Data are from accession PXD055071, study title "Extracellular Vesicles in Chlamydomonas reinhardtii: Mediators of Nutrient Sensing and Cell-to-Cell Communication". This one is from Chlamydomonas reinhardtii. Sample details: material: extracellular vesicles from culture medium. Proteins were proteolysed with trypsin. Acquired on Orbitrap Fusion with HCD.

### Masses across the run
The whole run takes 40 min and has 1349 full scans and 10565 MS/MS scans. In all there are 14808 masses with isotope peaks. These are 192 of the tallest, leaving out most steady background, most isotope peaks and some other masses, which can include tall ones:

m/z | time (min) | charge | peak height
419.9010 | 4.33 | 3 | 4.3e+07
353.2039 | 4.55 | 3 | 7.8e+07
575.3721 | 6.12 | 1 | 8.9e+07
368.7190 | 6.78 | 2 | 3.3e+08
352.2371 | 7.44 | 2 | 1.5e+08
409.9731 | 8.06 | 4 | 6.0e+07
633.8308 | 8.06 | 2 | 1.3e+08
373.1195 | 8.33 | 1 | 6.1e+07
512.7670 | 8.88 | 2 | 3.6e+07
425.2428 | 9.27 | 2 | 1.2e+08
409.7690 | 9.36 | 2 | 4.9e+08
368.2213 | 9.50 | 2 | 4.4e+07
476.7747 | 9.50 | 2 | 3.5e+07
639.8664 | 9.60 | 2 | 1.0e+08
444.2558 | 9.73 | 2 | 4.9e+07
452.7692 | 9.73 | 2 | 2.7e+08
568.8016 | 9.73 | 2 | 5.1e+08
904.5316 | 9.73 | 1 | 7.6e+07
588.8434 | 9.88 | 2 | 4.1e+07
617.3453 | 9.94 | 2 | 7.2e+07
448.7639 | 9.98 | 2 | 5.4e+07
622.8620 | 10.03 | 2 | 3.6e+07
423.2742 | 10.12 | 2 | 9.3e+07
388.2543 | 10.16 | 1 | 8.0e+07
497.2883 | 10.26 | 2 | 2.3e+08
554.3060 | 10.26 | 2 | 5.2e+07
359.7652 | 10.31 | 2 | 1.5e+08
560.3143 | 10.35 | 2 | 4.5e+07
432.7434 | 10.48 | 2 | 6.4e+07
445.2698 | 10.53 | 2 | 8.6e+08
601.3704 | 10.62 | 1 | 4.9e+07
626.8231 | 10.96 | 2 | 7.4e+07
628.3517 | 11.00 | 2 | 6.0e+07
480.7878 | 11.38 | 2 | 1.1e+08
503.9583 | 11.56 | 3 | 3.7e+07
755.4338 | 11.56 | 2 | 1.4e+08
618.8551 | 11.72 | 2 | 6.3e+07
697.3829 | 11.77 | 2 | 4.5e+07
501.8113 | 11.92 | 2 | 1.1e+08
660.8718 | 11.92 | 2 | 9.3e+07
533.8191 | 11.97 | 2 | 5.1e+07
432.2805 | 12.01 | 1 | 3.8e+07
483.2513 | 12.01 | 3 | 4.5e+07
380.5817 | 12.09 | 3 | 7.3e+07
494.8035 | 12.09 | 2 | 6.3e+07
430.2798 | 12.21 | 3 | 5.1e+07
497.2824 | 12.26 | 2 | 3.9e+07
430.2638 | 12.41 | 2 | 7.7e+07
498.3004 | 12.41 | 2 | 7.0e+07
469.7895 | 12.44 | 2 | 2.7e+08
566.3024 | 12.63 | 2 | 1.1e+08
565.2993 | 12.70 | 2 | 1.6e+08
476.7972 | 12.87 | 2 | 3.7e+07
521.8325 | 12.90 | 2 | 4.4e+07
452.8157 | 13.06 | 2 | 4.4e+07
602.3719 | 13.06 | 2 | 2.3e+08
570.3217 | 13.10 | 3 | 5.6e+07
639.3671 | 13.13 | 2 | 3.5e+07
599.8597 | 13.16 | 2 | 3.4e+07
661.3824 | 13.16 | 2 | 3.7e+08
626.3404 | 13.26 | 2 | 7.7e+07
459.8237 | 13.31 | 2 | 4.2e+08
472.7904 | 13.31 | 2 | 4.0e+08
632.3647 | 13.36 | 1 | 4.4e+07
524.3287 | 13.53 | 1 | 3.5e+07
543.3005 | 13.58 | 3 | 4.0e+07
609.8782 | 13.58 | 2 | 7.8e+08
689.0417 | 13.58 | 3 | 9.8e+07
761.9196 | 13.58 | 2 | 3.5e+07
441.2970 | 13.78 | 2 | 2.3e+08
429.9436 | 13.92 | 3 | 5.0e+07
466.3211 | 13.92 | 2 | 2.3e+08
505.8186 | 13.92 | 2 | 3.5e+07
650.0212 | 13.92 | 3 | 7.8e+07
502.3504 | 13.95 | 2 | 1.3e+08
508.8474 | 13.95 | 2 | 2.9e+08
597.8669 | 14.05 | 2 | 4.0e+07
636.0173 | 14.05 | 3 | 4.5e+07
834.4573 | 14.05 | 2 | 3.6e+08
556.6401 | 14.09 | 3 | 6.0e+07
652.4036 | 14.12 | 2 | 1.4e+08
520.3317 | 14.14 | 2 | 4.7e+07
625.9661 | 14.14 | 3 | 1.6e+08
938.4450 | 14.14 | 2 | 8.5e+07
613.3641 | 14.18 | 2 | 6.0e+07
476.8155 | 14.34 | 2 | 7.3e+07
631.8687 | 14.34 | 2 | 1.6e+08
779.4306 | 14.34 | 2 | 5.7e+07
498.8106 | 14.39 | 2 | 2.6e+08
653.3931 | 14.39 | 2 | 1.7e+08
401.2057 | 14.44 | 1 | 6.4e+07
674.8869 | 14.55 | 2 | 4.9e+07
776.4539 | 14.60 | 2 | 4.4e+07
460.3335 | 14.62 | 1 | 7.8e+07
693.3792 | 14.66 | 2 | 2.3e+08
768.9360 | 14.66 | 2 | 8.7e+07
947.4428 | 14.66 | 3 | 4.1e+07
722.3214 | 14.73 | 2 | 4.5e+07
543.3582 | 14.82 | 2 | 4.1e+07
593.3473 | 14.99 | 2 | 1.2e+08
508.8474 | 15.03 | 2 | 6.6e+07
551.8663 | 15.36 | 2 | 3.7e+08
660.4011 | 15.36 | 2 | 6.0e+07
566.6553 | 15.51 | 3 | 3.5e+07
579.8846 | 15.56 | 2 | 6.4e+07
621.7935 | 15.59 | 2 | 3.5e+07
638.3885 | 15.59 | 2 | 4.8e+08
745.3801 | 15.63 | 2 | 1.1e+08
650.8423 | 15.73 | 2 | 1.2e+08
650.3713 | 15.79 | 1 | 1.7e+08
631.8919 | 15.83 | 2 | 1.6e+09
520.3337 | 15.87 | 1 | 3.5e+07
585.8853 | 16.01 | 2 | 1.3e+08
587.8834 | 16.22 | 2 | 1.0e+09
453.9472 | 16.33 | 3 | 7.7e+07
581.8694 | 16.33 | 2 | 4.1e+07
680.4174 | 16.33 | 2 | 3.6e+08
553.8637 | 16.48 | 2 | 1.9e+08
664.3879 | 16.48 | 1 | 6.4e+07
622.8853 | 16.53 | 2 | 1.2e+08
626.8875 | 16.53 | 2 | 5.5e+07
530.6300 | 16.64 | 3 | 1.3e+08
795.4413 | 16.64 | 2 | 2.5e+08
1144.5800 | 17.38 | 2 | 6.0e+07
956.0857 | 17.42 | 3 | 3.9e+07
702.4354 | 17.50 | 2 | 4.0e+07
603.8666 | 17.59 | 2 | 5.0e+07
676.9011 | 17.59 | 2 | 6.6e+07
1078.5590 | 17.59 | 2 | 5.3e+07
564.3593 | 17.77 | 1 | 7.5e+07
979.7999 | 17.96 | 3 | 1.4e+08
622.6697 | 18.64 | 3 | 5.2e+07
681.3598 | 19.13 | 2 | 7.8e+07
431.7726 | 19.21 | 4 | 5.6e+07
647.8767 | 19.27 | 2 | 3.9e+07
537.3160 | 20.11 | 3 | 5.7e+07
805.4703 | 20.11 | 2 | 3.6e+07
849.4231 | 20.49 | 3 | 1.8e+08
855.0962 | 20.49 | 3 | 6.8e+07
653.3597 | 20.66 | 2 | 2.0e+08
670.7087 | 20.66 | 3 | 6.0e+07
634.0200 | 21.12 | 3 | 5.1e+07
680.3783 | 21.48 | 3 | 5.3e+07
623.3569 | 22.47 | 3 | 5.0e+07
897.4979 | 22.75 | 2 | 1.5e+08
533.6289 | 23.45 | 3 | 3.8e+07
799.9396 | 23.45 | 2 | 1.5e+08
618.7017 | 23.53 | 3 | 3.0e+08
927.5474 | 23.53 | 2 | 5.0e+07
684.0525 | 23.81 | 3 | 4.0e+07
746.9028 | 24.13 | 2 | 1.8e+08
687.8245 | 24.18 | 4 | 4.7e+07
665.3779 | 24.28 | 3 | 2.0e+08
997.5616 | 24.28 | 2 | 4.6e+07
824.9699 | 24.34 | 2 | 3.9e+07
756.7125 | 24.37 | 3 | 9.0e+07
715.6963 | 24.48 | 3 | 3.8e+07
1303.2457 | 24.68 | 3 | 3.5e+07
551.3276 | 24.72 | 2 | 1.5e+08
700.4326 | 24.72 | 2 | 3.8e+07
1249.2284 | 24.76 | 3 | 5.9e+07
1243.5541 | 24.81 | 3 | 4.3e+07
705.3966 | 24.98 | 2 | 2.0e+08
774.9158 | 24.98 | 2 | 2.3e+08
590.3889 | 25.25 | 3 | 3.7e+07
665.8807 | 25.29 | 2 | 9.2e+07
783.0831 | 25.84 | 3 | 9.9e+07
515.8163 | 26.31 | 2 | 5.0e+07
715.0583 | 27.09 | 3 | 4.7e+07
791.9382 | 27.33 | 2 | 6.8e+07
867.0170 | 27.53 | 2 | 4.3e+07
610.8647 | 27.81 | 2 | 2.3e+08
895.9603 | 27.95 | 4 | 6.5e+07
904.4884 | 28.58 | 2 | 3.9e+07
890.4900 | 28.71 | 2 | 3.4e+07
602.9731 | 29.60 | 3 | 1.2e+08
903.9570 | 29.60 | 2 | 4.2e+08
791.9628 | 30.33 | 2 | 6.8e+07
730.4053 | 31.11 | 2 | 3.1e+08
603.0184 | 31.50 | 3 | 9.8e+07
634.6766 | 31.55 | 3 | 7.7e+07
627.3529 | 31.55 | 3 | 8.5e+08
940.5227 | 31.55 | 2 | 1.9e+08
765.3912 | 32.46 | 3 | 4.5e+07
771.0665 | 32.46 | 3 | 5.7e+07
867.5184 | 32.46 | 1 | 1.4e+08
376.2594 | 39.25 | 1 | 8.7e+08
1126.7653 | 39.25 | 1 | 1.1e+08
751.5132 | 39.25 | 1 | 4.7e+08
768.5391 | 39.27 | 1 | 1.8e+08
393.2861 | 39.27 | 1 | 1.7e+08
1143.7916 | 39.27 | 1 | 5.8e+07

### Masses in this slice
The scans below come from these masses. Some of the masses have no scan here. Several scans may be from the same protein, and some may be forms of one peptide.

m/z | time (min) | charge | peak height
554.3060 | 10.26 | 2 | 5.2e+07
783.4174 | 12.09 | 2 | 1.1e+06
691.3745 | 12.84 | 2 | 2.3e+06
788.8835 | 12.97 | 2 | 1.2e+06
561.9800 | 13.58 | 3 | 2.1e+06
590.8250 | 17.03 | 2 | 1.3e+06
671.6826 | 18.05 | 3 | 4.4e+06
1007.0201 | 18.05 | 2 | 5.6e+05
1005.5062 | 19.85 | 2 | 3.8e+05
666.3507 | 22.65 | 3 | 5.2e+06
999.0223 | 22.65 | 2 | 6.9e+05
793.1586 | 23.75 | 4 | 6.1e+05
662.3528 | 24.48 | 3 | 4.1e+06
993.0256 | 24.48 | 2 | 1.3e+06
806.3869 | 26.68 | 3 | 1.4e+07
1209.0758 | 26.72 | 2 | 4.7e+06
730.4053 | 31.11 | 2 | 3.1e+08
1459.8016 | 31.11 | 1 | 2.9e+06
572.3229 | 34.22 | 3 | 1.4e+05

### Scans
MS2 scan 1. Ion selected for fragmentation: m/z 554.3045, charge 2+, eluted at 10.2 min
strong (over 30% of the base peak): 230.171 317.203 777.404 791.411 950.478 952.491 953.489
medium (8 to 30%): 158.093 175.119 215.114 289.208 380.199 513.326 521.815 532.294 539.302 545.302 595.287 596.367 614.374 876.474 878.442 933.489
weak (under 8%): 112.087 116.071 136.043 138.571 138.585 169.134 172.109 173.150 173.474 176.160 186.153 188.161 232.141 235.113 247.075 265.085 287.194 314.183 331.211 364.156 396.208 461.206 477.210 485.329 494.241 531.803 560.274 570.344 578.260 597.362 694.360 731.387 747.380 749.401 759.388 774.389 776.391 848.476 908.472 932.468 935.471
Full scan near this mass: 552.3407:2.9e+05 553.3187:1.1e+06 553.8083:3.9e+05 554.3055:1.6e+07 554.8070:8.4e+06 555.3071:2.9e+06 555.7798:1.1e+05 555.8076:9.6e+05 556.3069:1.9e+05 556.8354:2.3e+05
Proposed peptide: (tmt)-SPVTM(diox)VGR, 0.90
Interpreted peaks:
immonium R-NH3	112.087
y1-NH3+	158.093
y1+	175.119
y2-NH3+	215.114
tag ion	230.171
y2+	232.141
int TM(diox)-H2O	247.075
int TM(diox)	265.085
a1+	289.208
y3-NH3+	314.183
b1+	317.203
y3+	331.211
int VTM(diox)	364.156
y7++	396.208
int PVTM(diox)	461.206
y4-NH3+	477.210
a3+	485.329
y4+	494.241
b3+	513.326
parent-H2O++	545.302
int PVTM(diox)V	560.274
y5-NH3+	578.260
y5+	595.287
b4-H2O+	596.367
b4+	614.374
y6+	694.360
b5-H2O+	759.388
y7-NH3+	774.389
b5+	777.404
y7+	791.411
a6+	848.476
b6+	876.474
b7+	933.489

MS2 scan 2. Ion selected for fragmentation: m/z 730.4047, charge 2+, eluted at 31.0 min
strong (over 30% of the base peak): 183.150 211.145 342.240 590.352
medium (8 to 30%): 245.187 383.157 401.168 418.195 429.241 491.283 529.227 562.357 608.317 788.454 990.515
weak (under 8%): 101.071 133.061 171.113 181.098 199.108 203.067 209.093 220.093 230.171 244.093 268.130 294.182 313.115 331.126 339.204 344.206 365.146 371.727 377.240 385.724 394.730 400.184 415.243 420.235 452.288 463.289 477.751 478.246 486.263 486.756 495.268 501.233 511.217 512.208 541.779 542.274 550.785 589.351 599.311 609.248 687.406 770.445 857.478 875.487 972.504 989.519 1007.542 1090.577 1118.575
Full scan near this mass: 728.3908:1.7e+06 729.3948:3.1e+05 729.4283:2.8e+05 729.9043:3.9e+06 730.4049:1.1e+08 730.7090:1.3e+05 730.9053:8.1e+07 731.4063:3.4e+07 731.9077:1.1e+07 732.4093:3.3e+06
Proposed peptide: (tmt)-FNVPTSDQPIL, 0.99
Interpreted peaks:
immonium Q	101.071
int PT-CO	171.113
int PT-H2O	181.098
int PI-CO	183.150
int PT	199.108
int SD	203.067
int PI	211.145
tag ion	230.171
int DQ	244.093
y2+	245.187
int SDQ-H2O	313.115
int SDQ	331.126
int QPI	339.204
y3+	342.240
b1+	377.240
int PTSD	401.168
y4-H2O+	452.288
a2+	463.289
b2+	491.283
int PTSDQ	529.227
a3+	562.357
b3+	590.352
b4+	687.406
b5-H2O+	770.445
b5+	788.454
b6-H2O+	857.478
b6+	875.487
b7-H2O+	972.504
b7+	990.515
a8+	1090.577
b8+	1118.575

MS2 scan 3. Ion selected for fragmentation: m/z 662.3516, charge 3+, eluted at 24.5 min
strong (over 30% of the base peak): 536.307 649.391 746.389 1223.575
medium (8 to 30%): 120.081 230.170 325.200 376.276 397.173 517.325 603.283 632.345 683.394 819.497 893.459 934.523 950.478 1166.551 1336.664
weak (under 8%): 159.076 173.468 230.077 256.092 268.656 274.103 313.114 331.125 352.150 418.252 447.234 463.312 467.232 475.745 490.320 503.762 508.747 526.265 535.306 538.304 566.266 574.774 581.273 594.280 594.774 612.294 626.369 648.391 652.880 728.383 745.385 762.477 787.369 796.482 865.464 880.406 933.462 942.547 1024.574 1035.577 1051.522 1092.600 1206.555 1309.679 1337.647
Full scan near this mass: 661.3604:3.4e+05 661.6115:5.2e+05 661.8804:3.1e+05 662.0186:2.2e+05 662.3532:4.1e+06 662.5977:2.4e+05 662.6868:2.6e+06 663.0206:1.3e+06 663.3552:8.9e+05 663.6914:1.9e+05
Proposed peptide: (tmt)-STVDNFGTDGIIC(cam)K(tmt), 0.99
Interpreted peaks:
immonium F	120.081
int GT	159.076
int DN	230.077
tag ion	230.170
int GTD-H2O	256.092
y2++	268.656
int GTD	274.103
y3++	325.200
int GTDG	331.125
y1+	376.276
b2+	418.252
b3+	517.325
y2+	536.307
b4+	632.345
y3+	649.391
b5-H2O+	728.383
b5+	746.389
y4+	762.477
y5+	819.497
a6+	865.464
b6+	893.459
b7-NH3+	933.462
y6+	934.523
b7+	950.478
y7+	1035.577
b8+	1051.522
y8+	1092.600
b9+	1166.551
b10-NH3+	1206.555
b10+	1223.575
b11+	1336.664

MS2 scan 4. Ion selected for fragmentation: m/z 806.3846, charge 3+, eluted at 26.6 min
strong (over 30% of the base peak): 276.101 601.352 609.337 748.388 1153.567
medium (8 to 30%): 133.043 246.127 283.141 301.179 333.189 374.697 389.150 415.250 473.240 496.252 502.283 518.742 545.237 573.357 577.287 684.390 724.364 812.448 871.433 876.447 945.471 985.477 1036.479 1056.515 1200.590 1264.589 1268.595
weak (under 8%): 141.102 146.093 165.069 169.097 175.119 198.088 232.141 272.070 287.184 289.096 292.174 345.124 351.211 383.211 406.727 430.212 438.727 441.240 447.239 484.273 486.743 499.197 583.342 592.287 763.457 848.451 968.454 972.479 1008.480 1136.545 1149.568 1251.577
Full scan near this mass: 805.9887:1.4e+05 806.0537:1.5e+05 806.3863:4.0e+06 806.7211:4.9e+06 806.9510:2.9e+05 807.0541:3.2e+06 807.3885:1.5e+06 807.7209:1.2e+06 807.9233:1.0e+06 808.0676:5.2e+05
Proposed peptide: (tmt)-GQSVM(ox)QC(cam)IDPANFDIYTGR, 0.99
Interpreted peaks:
immonium C(cam)	133.043
int PA-CO	141.102
int PA	169.097
y1+	175.119
y2+	232.141
int M(ox)Q	276.101
int PAN	283.141
int QC(cam)	289.096
y3+	333.189
int C(cam)ID	389.150
b2+	415.250
int PANF	430.212
b3-H2O+	484.273
y4+	496.252
b3+	502.283
int PANFD	545.237
a4+	573.357
y10++	577.287
b4-H2O+	583.342
b4+	601.352
y5+	609.337
b5-CH4SO+	684.390
y6+	724.364
b5+	748.388
b6-CH4SO+	812.448
a6+	848.451
y7+	871.433
b6+	876.447
y8-NH3+	968.454
b7-CH4SO+	972.479
y8+	985.477
a7+	1008.480
b7+	1036.479
y9+	1056.515
y10-NH3+	1136.545
b8+	1149.568
y10+	1153.567
b9-CH4SO+	1200.590
y11-NH3+	1251.577
b9+	1264.589
y11+	1268.595

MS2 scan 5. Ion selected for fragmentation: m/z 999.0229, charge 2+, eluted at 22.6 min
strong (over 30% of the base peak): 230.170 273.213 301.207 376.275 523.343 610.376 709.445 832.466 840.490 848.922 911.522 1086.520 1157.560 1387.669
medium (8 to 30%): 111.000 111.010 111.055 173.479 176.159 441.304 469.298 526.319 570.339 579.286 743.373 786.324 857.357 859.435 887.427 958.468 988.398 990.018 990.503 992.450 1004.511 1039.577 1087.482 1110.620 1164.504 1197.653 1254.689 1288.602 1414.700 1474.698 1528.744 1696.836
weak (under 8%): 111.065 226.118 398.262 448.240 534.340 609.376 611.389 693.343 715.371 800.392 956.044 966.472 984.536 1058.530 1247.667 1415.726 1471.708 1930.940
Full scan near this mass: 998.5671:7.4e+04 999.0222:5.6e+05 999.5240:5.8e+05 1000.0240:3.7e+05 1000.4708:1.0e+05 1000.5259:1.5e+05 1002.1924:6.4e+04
Proposed peptide: (tmt)-APAGGC(cam)GSAQAMVSFK(tmt), 0.99
Interpreted peaks:
int PAG	226.118
tag ion	230.170
a1+	273.213
b1+	301.207
y1+	376.275
b2+	398.262
a3+	441.304
b3+	469.298
y2+	523.343
b4+	526.319
y3+	610.376
y4+	709.445
b6+	743.373
b7+	800.392
y5+	840.490
y15++	848.922
a8+	859.435
b8+	887.427
y6+	911.522
b9+	958.468
parent-H2O++	990.018
parent-NH3++	990.503
y7+	1039.577
a10+	1058.530
b10+	1086.520
y8+	1110.620
b11+	1157.560
y9+	1197.653
b12+	1288.602
b13+	1387.669
y11+	1414.700
b14+	1474.698
y13+	1528.744
y15+	1696.836

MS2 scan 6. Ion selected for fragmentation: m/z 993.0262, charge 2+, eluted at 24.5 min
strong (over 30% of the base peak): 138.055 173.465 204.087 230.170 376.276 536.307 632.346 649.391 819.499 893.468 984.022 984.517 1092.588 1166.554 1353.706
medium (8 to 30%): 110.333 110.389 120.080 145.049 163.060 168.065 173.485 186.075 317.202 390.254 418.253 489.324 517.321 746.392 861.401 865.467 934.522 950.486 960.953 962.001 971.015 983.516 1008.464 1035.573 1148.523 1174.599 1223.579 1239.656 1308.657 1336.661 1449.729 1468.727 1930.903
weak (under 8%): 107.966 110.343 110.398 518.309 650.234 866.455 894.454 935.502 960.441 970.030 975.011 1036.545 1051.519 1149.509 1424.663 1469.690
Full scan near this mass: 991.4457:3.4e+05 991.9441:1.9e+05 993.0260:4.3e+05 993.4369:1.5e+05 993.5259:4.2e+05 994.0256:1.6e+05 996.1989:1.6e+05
Same neutral mass as scan 3, in a different charge state and at about the same time. The peaks in common include that scan's b11+, y1+, y2+, y3+, y5+, y6+, y7+ and y8+.
Proposed peptide: (tmt)-STVDNFGTDGIIC(cam)K(tmt), 0.99
Interpreted peaks:
immonium F	120.080
tag ion	230.170
b1+	317.202
y1+	376.276
a2+	390.254
b2+	418.253
a3+	489.324
b3+	517.321
y2+	536.307
b4+	632.346
y3+	649.391
b5+	746.392
y5+	819.499
a6+	865.467
b6+	893.468
y6+	934.522
b7+	950.486
parent-H2O++	984.022
parent-NH3++	984.517
y7+	1035.573
b8+	1051.519
y8+	1092.588
b9-NH3+	1149.509
b9+	1166.554
b10+	1223.579
y9+	1239.656
a11+	1308.657
b11+	1336.661
y10+	1353.706
b12+	1449.729
y11+	1468.727

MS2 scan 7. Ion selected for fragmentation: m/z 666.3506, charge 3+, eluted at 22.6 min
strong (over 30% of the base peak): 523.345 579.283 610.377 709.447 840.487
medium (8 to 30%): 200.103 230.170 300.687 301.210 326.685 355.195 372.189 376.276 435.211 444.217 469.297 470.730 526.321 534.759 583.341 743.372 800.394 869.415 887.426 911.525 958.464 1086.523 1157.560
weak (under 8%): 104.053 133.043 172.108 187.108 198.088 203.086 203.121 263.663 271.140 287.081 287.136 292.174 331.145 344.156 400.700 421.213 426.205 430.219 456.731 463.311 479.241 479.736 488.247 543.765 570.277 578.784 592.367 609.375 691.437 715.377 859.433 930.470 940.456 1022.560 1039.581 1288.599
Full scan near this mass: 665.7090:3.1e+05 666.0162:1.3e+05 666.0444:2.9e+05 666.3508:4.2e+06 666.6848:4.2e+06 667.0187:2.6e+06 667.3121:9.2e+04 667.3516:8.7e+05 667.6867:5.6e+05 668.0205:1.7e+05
Same neutral mass as scan 5, in a different charge state and at about the same time. Shared peaks include scan 5's b12+, y1+, y2+, y3+, y4+, y5+, y6+ and y7+.
Proposed peptide: (tmt)-APAGGC(cam)GSAQAMVSFK(tmt), 0.99
Interpreted peaks:
immonium M	104.053
immonium C(cam)	133.043
int AQ-CO	172.108
int VS	187.108
int AQ	200.103
int AM	203.086
tag ion	230.170
int AQA	271.140
int SAQ	287.136
b1+	301.210
int QAM	331.145
int GSAQ	344.156
y1+	376.276
b3+	469.297
y2+	523.345
b4+	526.321
b5+	583.341
y3-H2O+	592.367
y3+	610.377
y4-H2O+	691.437
y4+	709.447
a6+	715.377
b6+	743.372
b7+	800.394
y5+	840.487
a8+	859.433
b8-H2O+	869.415
b8+	887.426
y6+	911.525
a9+	930.470
b9-H2O+	940.456
b9+	958.464
y7-NH3+	1022.560
y7+	1039.581
b10+	1086.523
b11+	1157.560
b12+	1288.599

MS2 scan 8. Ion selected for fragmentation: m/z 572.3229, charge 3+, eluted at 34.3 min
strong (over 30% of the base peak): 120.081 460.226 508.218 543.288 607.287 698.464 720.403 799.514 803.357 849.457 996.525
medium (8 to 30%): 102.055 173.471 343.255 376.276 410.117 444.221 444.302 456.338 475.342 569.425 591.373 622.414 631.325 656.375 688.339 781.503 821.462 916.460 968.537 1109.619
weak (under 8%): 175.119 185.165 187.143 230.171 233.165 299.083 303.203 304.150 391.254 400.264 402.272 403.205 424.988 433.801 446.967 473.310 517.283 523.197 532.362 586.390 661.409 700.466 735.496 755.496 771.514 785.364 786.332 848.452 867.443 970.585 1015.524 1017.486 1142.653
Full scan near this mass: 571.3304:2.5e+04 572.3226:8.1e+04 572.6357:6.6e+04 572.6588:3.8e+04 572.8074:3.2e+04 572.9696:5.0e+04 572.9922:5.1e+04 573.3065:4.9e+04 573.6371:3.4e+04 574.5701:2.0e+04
Proposed peptide: (tmt)-ILLETIDDLGNNR, 0.99
Interpreted peaks:
immonium E	102.055
y1+	175.119
tag ion	230.171
b1+	343.255
y3+	403.205
b2+	456.338
y4+	460.226
b3+	569.425
y6+	688.339
b4+	698.464
a5+	771.514
b5-H2O+	781.503
y7-NH3+	786.332
b5+	799.514
y7+	803.357
b8+	1142.653

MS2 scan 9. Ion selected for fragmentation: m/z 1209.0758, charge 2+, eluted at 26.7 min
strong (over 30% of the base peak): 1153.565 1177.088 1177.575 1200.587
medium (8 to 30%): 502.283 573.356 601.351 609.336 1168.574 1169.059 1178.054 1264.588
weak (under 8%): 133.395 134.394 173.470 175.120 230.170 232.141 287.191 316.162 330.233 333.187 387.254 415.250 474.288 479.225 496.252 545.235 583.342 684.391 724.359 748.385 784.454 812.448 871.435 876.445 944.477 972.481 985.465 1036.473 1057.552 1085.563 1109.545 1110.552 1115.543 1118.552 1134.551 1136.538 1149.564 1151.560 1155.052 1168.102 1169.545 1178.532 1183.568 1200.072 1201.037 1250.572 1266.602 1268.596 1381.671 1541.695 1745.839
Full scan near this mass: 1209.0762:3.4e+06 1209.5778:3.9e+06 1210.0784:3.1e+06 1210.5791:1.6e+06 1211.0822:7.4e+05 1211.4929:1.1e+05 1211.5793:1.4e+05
Same neutral mass as scan 4, at another charge and at about the same time. Shared peaks include scan 4's y3+, y4+, y5+, y6+, y7+, y8+, y10+ and y11+.
Proposed peptide: (tmt)-GQSVM(ox)QC(cam)IDPANFDIYTGR, 0.99
Interpreted peaks:
y1+	175.120
tag ion	230.170
y2+	232.141
b1+	287.191
y3-NH3+	316.162
y3+	333.187
a2+	387.254
b2+	415.250
a3+	474.288
y4-NH3+	479.225
y4+	496.252
b3+	502.283
int PANFD	545.235
a4+	573.356
b4-H2O+	583.342
b4+	601.351
y5+	609.336
b5-CH4SO+	684.391
y6+	724.359
b5+	748.385
b6-CH4SO+	812.448
y7+	871.435
b6+	876.445
b7-CH4SO+	972.481
y8+	985.465
b7+	1036.473
b8-CH4SO+	1085.563
y10-NH3+	1136.538
b8+	1149.564
y10+	1153.565
parent-H2O++	1200.072
b9-CH4SO+	1200.587
y11-H2O+	1250.572
b9+	1264.588
y11+	1268.596
y12+	1381.671
y13+	1541.695

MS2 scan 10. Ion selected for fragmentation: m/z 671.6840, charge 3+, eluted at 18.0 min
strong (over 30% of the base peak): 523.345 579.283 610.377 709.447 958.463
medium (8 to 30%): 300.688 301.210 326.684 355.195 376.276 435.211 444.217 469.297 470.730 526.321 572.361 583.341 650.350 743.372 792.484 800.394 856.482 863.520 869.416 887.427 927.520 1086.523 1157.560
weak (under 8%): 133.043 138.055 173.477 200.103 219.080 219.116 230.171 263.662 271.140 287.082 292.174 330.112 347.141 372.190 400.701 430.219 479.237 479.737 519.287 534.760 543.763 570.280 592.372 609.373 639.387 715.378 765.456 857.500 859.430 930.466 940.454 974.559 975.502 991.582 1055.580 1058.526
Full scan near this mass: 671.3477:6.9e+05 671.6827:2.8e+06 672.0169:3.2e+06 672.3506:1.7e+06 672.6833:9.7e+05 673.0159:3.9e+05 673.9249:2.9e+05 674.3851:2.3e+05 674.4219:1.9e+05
Against scan 5, this peptide measures about 16.00 Da heavier. Shared peaks include scan 5's b8+, b9+, b10+, b11+, y1+, y2+, y3+ and y4+. Shifted by that mass: that scan's y5+ to 856.482, y6+ to 927.520, y7+ to 1055.580.
Proposed peptide: (tmt)-APAGGC(cam)GSAQAM(ox)VSFK(tmt), 0.99
Interpreted peaks:
immonium C(cam)	133.043
int AQ	200.103
int AM(ox)	219.080
tag ion	230.171
int AQA	271.140
b1+	301.210
int QAM(ox)	347.141
y1+	376.276
b3+	469.297
y7-H2O++	519.287
y2+	523.345
b4+	526.321
b5+	583.341
y3-H2O+	592.372
y3+	610.377
parent-CH4SO+++	650.350
y4+	709.447
a6+	715.378
b6+	743.372
y5-CH4SO+	792.484
b7+	800.394
y5+	856.482
a8+	859.430
y6-CH4SO+	863.520
b8-H2O+	869.416
b8+	887.427
y6+	927.520
a9+	930.466
b9-H2O+	940.454
b9+	958.463
y7-CH4SO+	991.582
y7+	1055.580
a10+	1058.526
b10+	1086.523
b11+	1157.560

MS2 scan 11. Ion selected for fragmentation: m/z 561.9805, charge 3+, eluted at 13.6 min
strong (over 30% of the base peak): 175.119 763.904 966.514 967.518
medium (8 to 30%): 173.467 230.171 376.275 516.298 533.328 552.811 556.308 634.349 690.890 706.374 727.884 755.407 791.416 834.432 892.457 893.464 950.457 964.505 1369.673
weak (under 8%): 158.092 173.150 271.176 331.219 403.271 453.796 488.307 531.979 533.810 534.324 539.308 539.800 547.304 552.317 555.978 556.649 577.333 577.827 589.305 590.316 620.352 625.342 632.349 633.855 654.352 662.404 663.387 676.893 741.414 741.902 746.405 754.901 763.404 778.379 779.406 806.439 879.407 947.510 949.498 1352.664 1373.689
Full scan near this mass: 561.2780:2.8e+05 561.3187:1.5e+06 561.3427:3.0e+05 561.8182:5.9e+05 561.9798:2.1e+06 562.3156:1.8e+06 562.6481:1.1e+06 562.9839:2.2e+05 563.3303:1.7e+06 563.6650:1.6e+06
Proposed peptide: (tmt)-FK(tmt)ATC(cam)SNLER, 0.99
Interpreted peaks:
y1-NH3+	158.092
y1+	175.119
tag ion	230.171
b3++	403.271
b4++	453.796
b5++	533.810
parent-H2O+++	555.978
parent-NH3+++	556.308
b6++	577.333
b7-H2O++	625.342
b7++	634.349
y9++	654.352
b8++	690.890
b9-H2O++	746.405
b9++	755.407
y7+	879.407

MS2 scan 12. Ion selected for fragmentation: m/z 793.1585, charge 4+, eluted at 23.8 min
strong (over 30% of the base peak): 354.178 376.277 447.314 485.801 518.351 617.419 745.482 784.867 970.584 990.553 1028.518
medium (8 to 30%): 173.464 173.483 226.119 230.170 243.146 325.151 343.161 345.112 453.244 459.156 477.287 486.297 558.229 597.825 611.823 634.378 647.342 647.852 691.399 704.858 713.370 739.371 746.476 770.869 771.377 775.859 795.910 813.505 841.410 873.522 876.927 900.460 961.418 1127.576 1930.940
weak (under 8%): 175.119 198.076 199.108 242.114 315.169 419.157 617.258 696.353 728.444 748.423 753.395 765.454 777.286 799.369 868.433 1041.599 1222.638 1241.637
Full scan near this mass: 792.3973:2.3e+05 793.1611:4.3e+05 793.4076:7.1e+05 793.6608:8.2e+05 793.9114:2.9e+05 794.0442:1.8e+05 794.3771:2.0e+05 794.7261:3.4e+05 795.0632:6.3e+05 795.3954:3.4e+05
Proposed peptide: no reliable match

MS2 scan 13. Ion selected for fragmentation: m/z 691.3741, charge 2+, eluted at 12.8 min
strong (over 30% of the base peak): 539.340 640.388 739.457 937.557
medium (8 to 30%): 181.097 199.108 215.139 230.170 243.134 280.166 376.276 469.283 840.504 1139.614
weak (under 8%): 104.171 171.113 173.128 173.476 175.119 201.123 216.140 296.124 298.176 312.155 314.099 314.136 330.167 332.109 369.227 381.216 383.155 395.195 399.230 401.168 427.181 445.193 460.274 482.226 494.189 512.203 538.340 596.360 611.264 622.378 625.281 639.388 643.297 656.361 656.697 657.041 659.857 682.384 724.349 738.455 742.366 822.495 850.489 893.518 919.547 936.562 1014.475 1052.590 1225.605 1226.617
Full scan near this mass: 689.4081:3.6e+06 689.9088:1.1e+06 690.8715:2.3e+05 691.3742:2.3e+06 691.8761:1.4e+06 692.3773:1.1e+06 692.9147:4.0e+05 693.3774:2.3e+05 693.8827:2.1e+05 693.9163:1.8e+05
Proposed peptide: LESDPTVTYK(tmt), 0.99
Interpreted peaks:
int PT-CO	171.113
int TV-CO	173.128
int PT-H2O	181.097
int PT	199.108
int TV	201.123
a2+	215.139
tag ion	230.170
b2+	243.134
int PTV-H2O	280.166
int DPT-H2O	296.124
int PTV	298.176
b3-H2O+	312.155
int ESD-H2O	314.099
int DPT	314.136
b3+	330.167
int ESD	332.109
y1+	376.276
int SDPT	401.168
b4-H2O+	427.181
b4+	445.193
y6-H2O++	460.274
y6++	469.283
y2+	539.340
y3-H2O+	622.378
b6-H2O+	625.281
y3+	640.388
b6+	643.297
b7-H2O+	724.349
y4+	739.457
b7+	742.366
y5-H2O+	822.495
y5+	840.504
y6-H2O+	919.547
y6+	937.557
y7+	1052.590
y8+	1139.614

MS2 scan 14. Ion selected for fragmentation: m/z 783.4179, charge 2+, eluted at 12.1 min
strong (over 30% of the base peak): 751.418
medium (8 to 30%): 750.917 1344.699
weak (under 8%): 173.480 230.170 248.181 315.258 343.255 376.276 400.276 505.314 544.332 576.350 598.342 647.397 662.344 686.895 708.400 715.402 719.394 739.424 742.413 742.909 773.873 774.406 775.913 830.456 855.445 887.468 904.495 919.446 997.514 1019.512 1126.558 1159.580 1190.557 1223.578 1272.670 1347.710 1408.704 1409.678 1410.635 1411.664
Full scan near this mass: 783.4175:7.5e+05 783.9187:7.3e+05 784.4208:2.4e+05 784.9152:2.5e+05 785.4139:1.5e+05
Proposed peptide: (tmt)-LGM(ox)DQEAAEK(tmt), 0.99
Interpreted peaks:
tag ion	230.170
a1+	315.258
b1+	343.255
y1+	376.276
b2+	400.276
y2+	505.314
y3+	576.350
b4-CH4SO+	598.342
y4+	647.397
b4+	662.344
parent-CH4SO++	751.418
parent-H2O++	774.406
b6-CH4SO+	855.445
y6-NH3+	887.468
y6+	904.495
b6+	919.446
b8-CH4SO+	997.514
y7+	1019.512
b9-CH4SO+	1126.558
y9-CH4SO+	1159.580
b9+	1190.557
y9+	1223.578

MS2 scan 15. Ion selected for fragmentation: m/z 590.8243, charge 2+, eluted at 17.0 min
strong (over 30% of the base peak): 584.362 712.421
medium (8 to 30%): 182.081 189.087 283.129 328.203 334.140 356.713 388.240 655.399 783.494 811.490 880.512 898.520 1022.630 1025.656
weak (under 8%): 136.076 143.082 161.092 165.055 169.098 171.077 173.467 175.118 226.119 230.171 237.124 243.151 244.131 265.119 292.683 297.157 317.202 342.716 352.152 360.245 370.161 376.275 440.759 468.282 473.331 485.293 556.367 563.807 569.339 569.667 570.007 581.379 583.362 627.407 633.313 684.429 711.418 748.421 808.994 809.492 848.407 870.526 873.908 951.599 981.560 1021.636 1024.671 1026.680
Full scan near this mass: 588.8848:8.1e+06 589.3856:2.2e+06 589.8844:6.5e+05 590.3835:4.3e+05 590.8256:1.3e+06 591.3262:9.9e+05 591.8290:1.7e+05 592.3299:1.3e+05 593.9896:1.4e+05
Proposed peptide: (tmt)-SAPVAGVSTY, 0.99
Interpreted peaks:
immonium Y	136.076
int ST-CO	161.092
int AP	169.098
int ST-H2O	171.077
y1+	182.081
int ST	189.087
int GVS-H2O	226.119
tag ion	230.171
int GVS	244.131
y2-H2O+	265.119
y2+	283.129
b1+	317.202
y3-H2O+	352.152
a2+	360.245
y3+	370.161
b2+	388.240
b3+	485.293
a4+	556.367
b4+	584.362
a5+	627.407
b5+	655.399
a6+	684.429
b6+	712.421
a7+	783.494
b7+	811.490
a8+	870.526
b8-H2O+	880.512
b8+	898.520
b9-H2O+	981.560

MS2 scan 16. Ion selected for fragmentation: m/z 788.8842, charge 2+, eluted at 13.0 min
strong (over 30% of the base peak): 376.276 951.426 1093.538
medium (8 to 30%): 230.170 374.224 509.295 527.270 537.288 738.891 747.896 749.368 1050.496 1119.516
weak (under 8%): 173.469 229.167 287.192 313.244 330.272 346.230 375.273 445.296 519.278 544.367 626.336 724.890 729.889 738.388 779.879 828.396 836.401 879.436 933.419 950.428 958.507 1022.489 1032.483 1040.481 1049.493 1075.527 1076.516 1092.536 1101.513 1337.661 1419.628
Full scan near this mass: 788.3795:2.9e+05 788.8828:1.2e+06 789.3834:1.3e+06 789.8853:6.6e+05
Proposed peptide: (tmt)-GSYPDSDVC(triox)K(tmt), 0.90
Interpreted peaks:
tag ion	230.170
b1+	287.192
a2+	346.230
b2+	374.224
y1+	376.276
a3+	509.295
b3-H2O+	519.278
y2+	527.270
b3+	537.288
y3+	626.336
b5+	749.368
parent-H2O++	779.879
y5+	828.396
b6+	836.401
b7-H2O+	933.419
b7+	951.426
b8-H2O+	1032.483
y7+	1040.481
b8+	1050.496

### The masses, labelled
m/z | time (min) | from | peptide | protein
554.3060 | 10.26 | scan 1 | (tmt)-SPVTM(diox)VGR | Uncharacterized protein (A0A2K3DJ22)
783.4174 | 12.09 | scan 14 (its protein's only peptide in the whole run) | (tmt)-LGM(ox)DQEAAEK(tmt) | Eukaryotic translation initiation factor 3 subunit E (A8JGK5) (rests on one peptide)
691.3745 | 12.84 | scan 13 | LESDPTVTYK(tmt) | Uncharacterized protein (A0A2K3DJ22)
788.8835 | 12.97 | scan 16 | (tmt)-GSYPDSDVC(triox)K(tmt) | Uncharacterized protein (A0A2K3DJ22)
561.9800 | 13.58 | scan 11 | (tmt)-FK(tmt)ATC(cam)SNLER | Uncharacterized protein (A0A2K3DJ22)
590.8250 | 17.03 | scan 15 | (tmt)-SAPVAGVSTY | Uncharacterized protein (A0A2K3DJ22)
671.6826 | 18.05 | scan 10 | (tmt)-APAGGC(cam)GSAQAM(ox)VSFK(tmt) | Uncharacterized protein (A0A2K3DJ22)
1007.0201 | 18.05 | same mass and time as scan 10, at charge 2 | (tmt)-APAGGC(cam)GSAQAM(ox)VSFK(tmt) | Uncharacterized protein (A0A2K3DJ22)
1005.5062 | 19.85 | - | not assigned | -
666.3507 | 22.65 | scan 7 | (tmt)-APAGGC(cam)GSAQAMVSFK(tmt) | Uncharacterized protein (A0A2K3DJ22)
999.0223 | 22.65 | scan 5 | (tmt)-APAGGC(cam)GSAQAMVSFK(tmt) | Uncharacterized protein (A0A2K3DJ22)
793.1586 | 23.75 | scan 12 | not assigned | -
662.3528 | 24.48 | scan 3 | (tmt)-STVDNFGTDGIIC(cam)K(tmt) | Uncharacterized protein (A0A2K3DJ22)
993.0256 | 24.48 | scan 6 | (tmt)-STVDNFGTDGIIC(cam)K(tmt) | Uncharacterized protein (A0A2K3DJ22)
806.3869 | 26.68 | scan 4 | (tmt)-GQSVM(ox)QC(cam)IDPANFDIYTGR | Uncharacterized protein (A0A2K3DJ22)
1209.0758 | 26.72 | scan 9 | (tmt)-GQSVM(ox)QC(cam)IDPANFDIYTGR | Uncharacterized protein (A0A2K3DJ22)
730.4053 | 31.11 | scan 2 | (tmt)-FNVPTSDQPIL | Uncharacterized protein (A0A2K3DJ22)
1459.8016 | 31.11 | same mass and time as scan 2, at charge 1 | (tmt)-FNVPTSDQPIL | Uncharacterized protein (A0A2K3DJ22)
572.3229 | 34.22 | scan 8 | (tmt)-ILLETIDDLGNNR | Uncharacterized protein (A0A2K3DJ22)

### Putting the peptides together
- Scans 1, 2, 3, 4, 5, 6, 7, 8, 9, 10, 11, 13, 15 and 16: 10 peptides of Uncharacterized protein (CHLRE_07g321400v5, A0A2K3DJ22). These scans cover residues 444-457, 464-473, 1041-1056, 1228-1259, 1280-1289, 1413-1422, 1660-1670, 1865-1872 and 1905-1914 of its 1914 residues.